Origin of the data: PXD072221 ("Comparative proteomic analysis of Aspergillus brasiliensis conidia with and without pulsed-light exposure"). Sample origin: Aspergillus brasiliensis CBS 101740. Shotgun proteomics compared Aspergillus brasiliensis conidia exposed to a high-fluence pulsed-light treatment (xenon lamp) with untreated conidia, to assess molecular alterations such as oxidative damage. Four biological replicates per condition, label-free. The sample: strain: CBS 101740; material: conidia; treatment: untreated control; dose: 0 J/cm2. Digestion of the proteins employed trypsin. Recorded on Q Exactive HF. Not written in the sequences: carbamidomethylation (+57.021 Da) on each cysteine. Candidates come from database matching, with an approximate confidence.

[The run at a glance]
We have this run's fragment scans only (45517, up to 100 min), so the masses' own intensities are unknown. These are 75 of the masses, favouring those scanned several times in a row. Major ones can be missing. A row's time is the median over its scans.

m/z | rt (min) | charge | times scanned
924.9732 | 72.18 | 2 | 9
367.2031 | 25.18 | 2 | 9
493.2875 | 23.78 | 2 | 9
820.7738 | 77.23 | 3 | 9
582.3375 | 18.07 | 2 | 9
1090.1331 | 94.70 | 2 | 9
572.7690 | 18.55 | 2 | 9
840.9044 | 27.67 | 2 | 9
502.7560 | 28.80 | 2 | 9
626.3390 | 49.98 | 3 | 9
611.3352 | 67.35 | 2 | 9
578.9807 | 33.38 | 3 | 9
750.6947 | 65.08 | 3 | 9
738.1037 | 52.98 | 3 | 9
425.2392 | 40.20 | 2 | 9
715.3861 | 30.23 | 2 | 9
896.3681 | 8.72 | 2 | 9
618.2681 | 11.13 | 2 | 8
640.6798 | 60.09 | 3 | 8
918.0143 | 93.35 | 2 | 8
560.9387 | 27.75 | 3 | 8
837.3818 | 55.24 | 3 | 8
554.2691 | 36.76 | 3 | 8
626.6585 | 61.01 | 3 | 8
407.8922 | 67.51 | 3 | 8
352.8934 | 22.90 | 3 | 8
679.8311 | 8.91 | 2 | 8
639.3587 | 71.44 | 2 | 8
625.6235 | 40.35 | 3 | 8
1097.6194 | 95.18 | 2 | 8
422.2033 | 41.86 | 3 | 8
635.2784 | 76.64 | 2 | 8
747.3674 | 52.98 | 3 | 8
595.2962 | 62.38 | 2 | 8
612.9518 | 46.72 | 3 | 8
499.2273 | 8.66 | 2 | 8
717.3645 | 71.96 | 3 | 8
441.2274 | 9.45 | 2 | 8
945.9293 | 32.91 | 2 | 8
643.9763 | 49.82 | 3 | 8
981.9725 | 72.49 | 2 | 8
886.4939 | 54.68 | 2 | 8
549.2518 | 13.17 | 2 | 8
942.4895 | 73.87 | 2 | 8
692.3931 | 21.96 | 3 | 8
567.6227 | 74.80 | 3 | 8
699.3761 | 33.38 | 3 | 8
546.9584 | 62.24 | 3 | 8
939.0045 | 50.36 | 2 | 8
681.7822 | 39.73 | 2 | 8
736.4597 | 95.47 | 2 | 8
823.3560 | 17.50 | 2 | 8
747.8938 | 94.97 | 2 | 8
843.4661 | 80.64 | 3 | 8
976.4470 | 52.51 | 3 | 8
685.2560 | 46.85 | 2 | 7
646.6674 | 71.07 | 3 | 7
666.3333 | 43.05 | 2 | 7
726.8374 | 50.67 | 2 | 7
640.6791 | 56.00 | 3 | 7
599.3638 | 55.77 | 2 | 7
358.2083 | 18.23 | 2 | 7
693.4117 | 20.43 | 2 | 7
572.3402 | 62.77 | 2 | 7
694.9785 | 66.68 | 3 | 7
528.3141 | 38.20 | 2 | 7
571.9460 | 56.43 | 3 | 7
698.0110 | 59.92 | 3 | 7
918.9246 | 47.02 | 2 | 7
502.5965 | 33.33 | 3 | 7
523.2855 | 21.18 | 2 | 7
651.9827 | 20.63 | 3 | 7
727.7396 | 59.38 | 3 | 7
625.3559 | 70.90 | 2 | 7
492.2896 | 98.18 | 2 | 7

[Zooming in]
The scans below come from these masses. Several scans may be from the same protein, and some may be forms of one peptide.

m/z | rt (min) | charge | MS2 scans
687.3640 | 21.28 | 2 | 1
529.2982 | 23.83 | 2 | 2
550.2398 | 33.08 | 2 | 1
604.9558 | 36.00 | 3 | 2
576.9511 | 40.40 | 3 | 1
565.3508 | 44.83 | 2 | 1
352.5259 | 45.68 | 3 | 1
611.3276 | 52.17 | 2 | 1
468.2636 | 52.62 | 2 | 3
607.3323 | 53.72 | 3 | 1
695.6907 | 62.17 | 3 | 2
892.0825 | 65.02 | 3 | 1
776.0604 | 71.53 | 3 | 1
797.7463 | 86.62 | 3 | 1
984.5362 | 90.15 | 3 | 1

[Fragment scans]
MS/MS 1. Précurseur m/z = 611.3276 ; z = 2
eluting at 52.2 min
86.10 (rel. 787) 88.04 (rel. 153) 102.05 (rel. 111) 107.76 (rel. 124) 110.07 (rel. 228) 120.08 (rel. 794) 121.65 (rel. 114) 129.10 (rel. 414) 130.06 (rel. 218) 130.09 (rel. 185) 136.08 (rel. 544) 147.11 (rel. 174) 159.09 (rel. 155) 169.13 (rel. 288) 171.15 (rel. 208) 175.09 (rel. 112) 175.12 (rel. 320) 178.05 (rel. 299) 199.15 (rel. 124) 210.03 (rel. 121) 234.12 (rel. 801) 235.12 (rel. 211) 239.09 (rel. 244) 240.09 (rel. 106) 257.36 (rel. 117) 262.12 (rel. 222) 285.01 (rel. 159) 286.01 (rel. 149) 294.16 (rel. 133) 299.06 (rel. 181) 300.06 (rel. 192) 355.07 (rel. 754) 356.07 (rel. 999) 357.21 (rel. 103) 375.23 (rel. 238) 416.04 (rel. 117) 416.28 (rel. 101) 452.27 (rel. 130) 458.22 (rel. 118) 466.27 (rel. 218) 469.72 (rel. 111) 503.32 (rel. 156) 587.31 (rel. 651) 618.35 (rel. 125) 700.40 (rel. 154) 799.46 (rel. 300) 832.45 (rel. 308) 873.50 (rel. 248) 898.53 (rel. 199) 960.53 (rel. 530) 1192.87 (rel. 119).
Potential peptides:
- NFSGAEISGLVK (prob. 0.90)
Source protein: Vesicular-fusion protein SEC18 (ASPBRDRAFT_51665, A0A1L9UWL6)
Fragment assignments: 147.11 = y1; 416.28 = y4; 503.32 = y5; 873.50 = y9; 960.53 = y10; 262.12 = b2; 129.10 = y1-H2O; 130.09 = y1-NH3; 799.46 = y8-NH3; 234.12 = a2; 357.21 = internal SGLV; 86.10 = Imm-L/I; 102.05 = Imm-E; 120.08 = Imm-F

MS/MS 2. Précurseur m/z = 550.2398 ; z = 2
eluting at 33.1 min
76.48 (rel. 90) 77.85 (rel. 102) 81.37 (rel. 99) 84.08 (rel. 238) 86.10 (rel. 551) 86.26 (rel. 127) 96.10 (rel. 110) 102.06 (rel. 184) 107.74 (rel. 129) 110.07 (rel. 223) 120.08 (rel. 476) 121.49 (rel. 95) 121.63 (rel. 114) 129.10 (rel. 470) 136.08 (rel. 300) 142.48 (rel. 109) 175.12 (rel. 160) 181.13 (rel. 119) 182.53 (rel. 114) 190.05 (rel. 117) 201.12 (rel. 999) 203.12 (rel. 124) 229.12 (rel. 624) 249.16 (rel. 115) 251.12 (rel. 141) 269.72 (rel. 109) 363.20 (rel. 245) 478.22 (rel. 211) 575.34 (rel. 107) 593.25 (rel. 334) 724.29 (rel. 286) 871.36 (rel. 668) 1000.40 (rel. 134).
Potential peptides:
- VEFMDDTSR (prob. 0.99)
Source protein: 40S ribosomal protein S28 (ASPBRDRAFT_48680, A0A1L9U4Y6)
Fragment assignments: 175.12 = y1; 363.20 = y3; 478.22 = y4; 593.25 = y5; 724.29 = y6; 871.36 = y7; 1000.40 = y8; 229.12 = b2; 201.12 = a2; 102.06 = Imm-E; 120.08 = Imm-F

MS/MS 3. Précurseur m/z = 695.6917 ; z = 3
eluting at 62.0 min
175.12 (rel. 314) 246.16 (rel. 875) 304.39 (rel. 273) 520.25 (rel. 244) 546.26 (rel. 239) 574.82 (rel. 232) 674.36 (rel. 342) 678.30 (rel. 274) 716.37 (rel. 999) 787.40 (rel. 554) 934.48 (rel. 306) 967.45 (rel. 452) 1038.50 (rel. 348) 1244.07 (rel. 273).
Potential peptides:
- IAM[Oxidation]VDNHAVLAFAGLNADAR (prob. 0.90)
Source protein: Proteasome subunit alpha type (ASPBRDRAFT_26327, A0A1L9UVM6)
Fragment assignments: 175.12 = y1; 246.16 = y2; 716.37 = y7; 787.40 = y8; 934.48 = y9; 546.26 = b5; 674.36 = prec-CH4SO 3+

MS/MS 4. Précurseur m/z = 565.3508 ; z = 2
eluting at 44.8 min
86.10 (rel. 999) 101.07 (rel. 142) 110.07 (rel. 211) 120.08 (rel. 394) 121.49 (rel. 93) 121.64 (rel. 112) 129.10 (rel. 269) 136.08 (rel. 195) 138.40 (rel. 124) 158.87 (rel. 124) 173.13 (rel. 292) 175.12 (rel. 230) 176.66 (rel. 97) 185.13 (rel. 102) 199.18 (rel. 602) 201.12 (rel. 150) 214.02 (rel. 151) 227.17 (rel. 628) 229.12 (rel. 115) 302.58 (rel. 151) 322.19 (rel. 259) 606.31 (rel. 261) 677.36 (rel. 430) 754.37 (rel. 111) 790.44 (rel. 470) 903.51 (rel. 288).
Potential peptides:
- LLIIATTTQR (prob. 0.99)
Source protein: Vesicular-fusion protein SEC18 (ASPBRDRAFT_51665, A0A1L9UWL6)
Fragment assignments: 175.12 = y1; 606.31 = y5; 677.36 = y6; 790.44 = y7; 903.51 = y8; 227.17 = b2; 199.18 = a2; 185.13 = internal IA; 86.10 = Imm-L/I; 101.07 = Imm-Q

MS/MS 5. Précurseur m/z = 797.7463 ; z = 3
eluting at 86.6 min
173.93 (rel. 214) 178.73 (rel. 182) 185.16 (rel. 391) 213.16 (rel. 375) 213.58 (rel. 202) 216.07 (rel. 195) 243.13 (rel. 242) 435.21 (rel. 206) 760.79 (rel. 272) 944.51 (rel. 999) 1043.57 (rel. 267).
Potential peptides:
- VLEFLVTDDWEVPFIFQHR isolated at M+1 (prob. 0.60)
- another sequence or form (prob. 0.40)
Source protein: Transcription elongation factor Spt6 (ASPBRDRAFT_168088, A0A1L9V3E8), if the peptide is right
Fragment assignments: 944.51 = y7; 1043.57 = y8; 213.16 = b2; 185.16 = a2; 243.13 = internal LE

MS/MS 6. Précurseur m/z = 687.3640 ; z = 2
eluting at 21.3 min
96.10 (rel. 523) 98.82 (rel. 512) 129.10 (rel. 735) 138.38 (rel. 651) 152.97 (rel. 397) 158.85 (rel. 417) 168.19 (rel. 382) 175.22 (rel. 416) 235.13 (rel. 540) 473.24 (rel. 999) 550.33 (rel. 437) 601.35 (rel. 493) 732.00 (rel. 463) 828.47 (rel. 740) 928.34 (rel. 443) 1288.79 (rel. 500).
Potential peptides:
- DASTGINLKPSNR isolated at M+1 (prob. 0.90)
Source protein: Vesicular-fusion protein SEC18 (ASPBRDRAFT_51665, A0A1L9UWL6)
Fragment assignments: 473.24 = y4; 601.35 = y5; 828.47 = y7; 550.33 = y10 2+

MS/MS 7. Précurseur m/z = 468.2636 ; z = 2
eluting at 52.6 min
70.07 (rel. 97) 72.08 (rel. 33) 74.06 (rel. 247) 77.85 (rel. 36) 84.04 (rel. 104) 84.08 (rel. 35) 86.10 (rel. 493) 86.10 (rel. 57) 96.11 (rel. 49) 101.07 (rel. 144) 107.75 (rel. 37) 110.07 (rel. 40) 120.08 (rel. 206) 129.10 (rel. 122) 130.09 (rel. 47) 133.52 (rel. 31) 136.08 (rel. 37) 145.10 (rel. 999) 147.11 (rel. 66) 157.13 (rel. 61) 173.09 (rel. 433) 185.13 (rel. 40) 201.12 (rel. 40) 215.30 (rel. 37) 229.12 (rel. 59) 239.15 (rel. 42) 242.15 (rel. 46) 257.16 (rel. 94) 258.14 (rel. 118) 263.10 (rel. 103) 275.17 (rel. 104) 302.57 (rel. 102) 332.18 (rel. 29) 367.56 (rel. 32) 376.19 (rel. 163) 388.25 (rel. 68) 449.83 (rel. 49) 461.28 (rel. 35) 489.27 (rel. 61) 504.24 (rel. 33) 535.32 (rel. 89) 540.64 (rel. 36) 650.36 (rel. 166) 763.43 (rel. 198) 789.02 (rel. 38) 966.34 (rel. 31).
Potential peptides:
- TALDFLQK (prob. 0.99)
Source protein: Dienelactone hydrolase domain-containing protein (ASPBRDRAFT_45203, A0A1L9UE08)
Fragment assignments: 147.11 = y1; 275.17 = y2; 388.25 = y3; 535.32 = y4; 650.36 = y5; 763.43 = y6; 173.09 = b2; 129.10 = y1-H2O; 130.09 = y1-NH3; 257.16 = y2-H2O; 258.14 = y2-NH3; 74.06 = a1; 145.10 = a2; 157.13 = internal AL-CO; 185.13 = internal AL; 201.12 = internal LD-CO; 229.12 = internal LD; 242.15 = internal LQ; 263.10 = internal DF; 376.19 = internal LDF; 489.27 = internal LDFL; 84.04 = Imm-Q-NH3; 84.08 = Imm-K-NH3; 86.10 = Imm-L/I; 101.07 = Imm-Q; 120.08 = Imm-F

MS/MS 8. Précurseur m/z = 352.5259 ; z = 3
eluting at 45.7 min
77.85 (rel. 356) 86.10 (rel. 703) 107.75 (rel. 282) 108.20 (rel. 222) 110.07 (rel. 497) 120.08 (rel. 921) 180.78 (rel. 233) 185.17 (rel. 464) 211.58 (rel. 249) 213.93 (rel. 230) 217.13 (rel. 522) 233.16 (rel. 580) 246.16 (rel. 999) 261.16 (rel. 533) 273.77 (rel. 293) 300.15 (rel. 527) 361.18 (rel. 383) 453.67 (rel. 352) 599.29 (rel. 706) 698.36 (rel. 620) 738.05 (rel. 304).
Potential peptides:
- FAHVGSVPNK (prob. 0.80)
- another sequence or form (prob. 0.20)
Source protein: Amidohydrolase-related domain-containing protein (ASPBRDRAFT_46048, A0A1L9UDE8), if the peptide is right
Fragment assignments: 261.16 = y2; 599.29 = b6; 300.15 = b6 2+; 698.36 = b7; 110.07 = Imm-H; 120.08 = Imm-F

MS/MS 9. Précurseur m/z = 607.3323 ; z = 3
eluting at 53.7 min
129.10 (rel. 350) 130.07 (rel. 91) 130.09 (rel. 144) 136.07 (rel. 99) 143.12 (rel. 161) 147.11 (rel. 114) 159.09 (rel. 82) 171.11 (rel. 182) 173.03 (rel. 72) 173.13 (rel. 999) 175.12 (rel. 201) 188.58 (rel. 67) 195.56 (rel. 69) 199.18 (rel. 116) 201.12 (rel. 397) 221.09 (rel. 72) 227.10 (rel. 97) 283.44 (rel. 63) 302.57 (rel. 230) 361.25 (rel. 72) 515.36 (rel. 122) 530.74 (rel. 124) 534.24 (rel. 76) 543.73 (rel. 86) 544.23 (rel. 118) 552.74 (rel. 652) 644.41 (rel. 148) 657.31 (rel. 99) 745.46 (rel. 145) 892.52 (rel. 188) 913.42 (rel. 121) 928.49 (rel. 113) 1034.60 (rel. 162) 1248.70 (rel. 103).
Potential peptides:
- SIADGKDVAAFTELVKR (prob. 0.90)
Source protein: Transcription elongation factor Spt6 (ASPBRDRAFT_168088, A0A1L9V3E8)
Fragment assignments: 175.12 = y1; 515.36 = y4; 644.41 = y5; 745.46 = y6; 892.52 = y7; 1034.60 = y9; 1248.70 = y11; 201.12 = b2; 928.49 = b10; 173.13 = a2; 143.12 = internal VA-CO; 171.11 = internal VA

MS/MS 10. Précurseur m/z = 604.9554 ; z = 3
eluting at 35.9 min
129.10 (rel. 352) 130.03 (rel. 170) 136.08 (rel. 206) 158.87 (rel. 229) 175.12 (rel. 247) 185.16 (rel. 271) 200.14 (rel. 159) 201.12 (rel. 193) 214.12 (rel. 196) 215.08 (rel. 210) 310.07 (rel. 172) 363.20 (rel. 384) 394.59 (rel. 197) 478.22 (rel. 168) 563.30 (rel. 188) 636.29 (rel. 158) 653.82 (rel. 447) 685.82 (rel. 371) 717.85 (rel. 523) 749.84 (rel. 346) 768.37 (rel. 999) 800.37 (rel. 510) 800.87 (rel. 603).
Compared with scan 2, the neutral mass is about 713.38 Da heavier. The peaks in common include scan 2's y1, y3 and y4.
Potential peptides:
- GGVTQVRVEFM[Oxidation]DDTSR (prob. 0.90)
Source protein: 40S ribosomal protein S28 (ASPBRDRAFT_48680, A0A1L9U4Y6)
Fragment assignments: 175.12 = y1; 363.20 = y3; 478.22 = y4; 636.29 = y10 2+; 685.82 = y11 2+; 749.84 = y12 2+; 800.37 = y13 2+; 214.12 = b3; 653.82 = y11-CH4SO 2+; 717.85 = y12-CH4SO 2+; 768.37 = y13-CH4SO 2+; 800.87 = y13 2+ iso1

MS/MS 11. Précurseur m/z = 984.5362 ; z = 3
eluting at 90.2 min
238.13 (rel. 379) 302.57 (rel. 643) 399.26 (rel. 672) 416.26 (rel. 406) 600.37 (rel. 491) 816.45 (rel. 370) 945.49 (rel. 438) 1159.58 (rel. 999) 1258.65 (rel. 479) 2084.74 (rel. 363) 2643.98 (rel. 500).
Potential peptides:
- ALLTPSNILVLDEATAAVDVETDALLQR (prob. 0.90)
Source protein: ABC metal ion transporter (ASPBRDRAFT_46741, A0A1L9UA17)
Fragment assignments: 416.26 = y3; 600.37 = y5; 816.45 = y7; 945.49 = y8; 1159.58 = y10; 1258.65 = y11; 399.26 = b4

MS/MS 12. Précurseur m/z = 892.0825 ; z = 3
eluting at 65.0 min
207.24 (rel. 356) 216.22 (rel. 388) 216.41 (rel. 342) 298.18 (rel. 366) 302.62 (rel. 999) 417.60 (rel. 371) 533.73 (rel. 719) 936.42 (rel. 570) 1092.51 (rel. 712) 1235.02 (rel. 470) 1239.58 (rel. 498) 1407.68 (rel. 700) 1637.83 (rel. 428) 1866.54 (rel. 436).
Potential peptides:
- SDFHHALEEVTPAFGVSEEELSSR isolated at M+1 (prob. 0.60)
- another sequence or form (prob. 0.40)
Source protein: Vesicular-fusion protein SEC18 (ASPBRDRAFT_51665, A0A1L9UWL6), if the peptide is right
Fragment assignments: 936.42 = y8; 1092.51 = y10; 1239.58 = y11; 1407.68 = y13; 533.73 = b9 2+; 298.18 = internal VTP

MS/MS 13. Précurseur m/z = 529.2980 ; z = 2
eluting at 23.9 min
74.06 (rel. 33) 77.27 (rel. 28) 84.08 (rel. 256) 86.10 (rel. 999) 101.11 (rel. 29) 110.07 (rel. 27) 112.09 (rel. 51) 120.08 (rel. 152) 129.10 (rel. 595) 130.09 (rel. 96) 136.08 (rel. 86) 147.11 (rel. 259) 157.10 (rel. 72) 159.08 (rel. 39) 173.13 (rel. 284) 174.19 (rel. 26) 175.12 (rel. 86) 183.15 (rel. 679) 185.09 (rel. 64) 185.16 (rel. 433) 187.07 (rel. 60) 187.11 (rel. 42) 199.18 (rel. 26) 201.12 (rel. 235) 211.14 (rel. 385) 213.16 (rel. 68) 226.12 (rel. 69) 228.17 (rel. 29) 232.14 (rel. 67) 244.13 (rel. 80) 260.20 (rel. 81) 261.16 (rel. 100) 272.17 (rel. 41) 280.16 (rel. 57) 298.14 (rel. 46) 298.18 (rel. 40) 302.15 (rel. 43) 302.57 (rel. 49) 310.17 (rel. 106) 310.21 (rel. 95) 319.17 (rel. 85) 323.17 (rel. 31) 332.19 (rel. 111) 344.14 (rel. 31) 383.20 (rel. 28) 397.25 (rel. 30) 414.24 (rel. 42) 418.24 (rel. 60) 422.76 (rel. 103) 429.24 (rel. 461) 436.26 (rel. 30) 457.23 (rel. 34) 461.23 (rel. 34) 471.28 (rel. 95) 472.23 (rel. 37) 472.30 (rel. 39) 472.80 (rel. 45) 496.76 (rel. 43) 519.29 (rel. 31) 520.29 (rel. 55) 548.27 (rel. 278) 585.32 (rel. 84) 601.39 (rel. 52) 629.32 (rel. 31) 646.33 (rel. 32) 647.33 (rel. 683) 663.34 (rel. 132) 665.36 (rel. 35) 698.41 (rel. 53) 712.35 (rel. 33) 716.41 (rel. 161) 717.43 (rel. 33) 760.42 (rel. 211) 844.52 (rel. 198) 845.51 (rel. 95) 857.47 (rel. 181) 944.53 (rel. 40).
Potential peptides:
- ISPIVSEANK (prob. 0.99)
Source protein: Dienelactone hydrolase domain-containing protein (ASPBRDRAFT_45203, A0A1L9UE08)
Fragment assignments: 147.11 = y1; 261.16 = y2; 332.19 = y3; 461.23 = y4; 548.27 = y5; 647.33 = y6; 760.42 = y7; 857.47 = y8; 429.24 = y8 2+; 201.12 = b2; 298.18 = b3; 129.10 = y1-H2O; 130.09 = y1-NH3; 244.13 = y2-NH3; 280.16 = b3-H2O; 173.13 = a2; 520.29 = prec-H2O 2+; 157.10 = internal SP-CO; 183.15 = internal PI-CO; 185.09 = internal SP; 185.16 = internal IV-CO; 187.11 = internal VS; 211.14 = internal PI; 213.16 = internal IV; 310.21 = internal PIV; 397.25 = internal SPIV; 84.08 = Imm-K-NH3; 86.10 = Imm-L/I; 101.11 = Imm-K

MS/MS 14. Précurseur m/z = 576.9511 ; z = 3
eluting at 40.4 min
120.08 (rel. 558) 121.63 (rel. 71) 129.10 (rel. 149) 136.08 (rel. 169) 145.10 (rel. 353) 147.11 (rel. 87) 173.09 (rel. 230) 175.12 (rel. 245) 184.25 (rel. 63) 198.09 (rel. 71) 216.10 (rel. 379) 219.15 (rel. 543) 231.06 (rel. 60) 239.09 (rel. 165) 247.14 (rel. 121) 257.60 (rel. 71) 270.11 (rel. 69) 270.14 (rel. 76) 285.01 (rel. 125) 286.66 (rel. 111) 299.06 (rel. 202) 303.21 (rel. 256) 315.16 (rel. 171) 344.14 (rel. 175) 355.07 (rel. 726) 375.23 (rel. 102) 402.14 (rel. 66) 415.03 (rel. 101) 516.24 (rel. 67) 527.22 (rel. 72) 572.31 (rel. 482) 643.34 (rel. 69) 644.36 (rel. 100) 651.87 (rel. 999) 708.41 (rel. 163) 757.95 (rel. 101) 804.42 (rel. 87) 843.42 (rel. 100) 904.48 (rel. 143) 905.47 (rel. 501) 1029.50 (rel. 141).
Potential peptides:
- TAIDDLAGEGVDPGDKR (prob. 0.90)
Source protein: Signal recognition particle subunit SRP68 (ASPBRDRAFT_40422, A0A1L9UU09)
Fragment assignments: 175.12 = y1; 303.21 = y2; 572.31 = y5; 286.66 = y5 2+; 843.42 = y8; 1029.50 = y10; 173.09 = b2; 516.24 = b5; 145.10 = a2; 344.14 = internal IDD

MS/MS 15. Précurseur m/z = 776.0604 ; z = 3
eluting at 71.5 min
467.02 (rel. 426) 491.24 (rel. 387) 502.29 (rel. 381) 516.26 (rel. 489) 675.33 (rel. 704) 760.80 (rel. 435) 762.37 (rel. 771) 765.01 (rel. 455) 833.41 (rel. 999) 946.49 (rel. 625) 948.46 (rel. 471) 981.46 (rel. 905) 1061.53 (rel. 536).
Potential peptides:
- SHTVGLEDAAISQALASAAAAESR (prob. 0.60)
- another sequence or form (prob. 0.40)
Source protein: Signal recognition particle subunit SRP68 (ASPBRDRAFT_40422, A0A1L9UU09), if the peptide is right
Fragment assignments: 675.33 = y7; 762.37 = y8; 833.41 = y9; 946.49 = y10; 981.46 = b10; 491.24 = b10 2+

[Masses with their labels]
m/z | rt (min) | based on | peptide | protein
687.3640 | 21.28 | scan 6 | DASTGINLKPSNR isolated at M+1 | Vesicular-fusion protein SEC18 (A0A1L9UWL6)
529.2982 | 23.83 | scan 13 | ISPIVSEANK | Dienelactone hydrolase domain-containing protein (A0A1L9UE08)
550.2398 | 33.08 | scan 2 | VEFMDDTSR | 40S ribosomal protein S28 (A0A1L9U4Y6)
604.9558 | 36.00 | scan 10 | GGVTQVRVEFM[Oxidation]DDTSR | 40S ribosomal protein S28 (A0A1L9U4Y6)
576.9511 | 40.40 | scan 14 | TAIDDLAGEGVDPGDKR | Signal recognition particle subunit SRP68 (A0A1L9UU09)
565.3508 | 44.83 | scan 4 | LLIIATTTQR | Vesicular-fusion protein SEC18 (A0A1L9UWL6)
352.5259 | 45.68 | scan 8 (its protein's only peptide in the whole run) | FAHVGSVPNK (uncertain) | Amidohydrolase-related domain-containing protein (A0A1L9UDE8), if the peptide is right (rests on one peptide)
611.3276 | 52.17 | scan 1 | NFSGAEISGLVK | Vesicular-fusion protein SEC18 (A0A1L9UWL6)
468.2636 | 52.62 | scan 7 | TALDFLQK | Dienelactone hydrolase domain-containing protein (A0A1L9UE08)
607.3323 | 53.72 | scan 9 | SIADGKDVAAFTELVKR | Transcription elongation factor Spt6 (A0A1L9V3E8)
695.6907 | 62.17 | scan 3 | IAM[Oxidation]VDNHAVLAFAGLNADAR | Proteasome subunit alpha type (A0A1L9UVM6)
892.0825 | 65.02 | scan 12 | SDFHHALEEVTPAFGVSEEELSSR isolated at M+1 (uncertain) | Vesicular-fusion protein SEC18 (A0A1L9UWL6), if the peptide is right
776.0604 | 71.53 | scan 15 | SHTVGLEDAAISQALASAAAAESR (uncertain) | Signal recognition particle subunit SRP68 (A0A1L9UU09), if the peptide is right
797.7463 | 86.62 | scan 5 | VLEFLVTDDWEVPFIFQHR isolated at M+1 (uncertain) | Transcription elongation factor Spt6 (A0A1L9V3E8), if the peptide is right
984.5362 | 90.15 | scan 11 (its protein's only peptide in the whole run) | ALLTPSNILVLDEATAAVDVETDALLQR | ABC metal ion transporter (A0A1L9UA17) (rests on one peptide)

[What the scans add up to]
- Scans 1, 4 and 6: 3 peptides of Vesicular-fusion protein SEC18 (ASPBRDRAFT_51665, A0A1L9UWL6). These scans cover residues 261-273, 508-519 and 711-720 of its 817 residues. Scan 12 may belong here too.
- Scans 2 and 10: 2 peptides of 40S ribosomal protein S28 (ASPBRDRAFT_48680, A0A1L9U4Y6). These scans cover residues 24-39 of its 60 residues.
- Scans 7 and 13: 2 peptides of Dienelactone hydrolase domain-containing protein (ASPBRDRAFT_45203, A0A1L9UE08). These scans cover residues 155-164 and 278-285 of its 287 residues.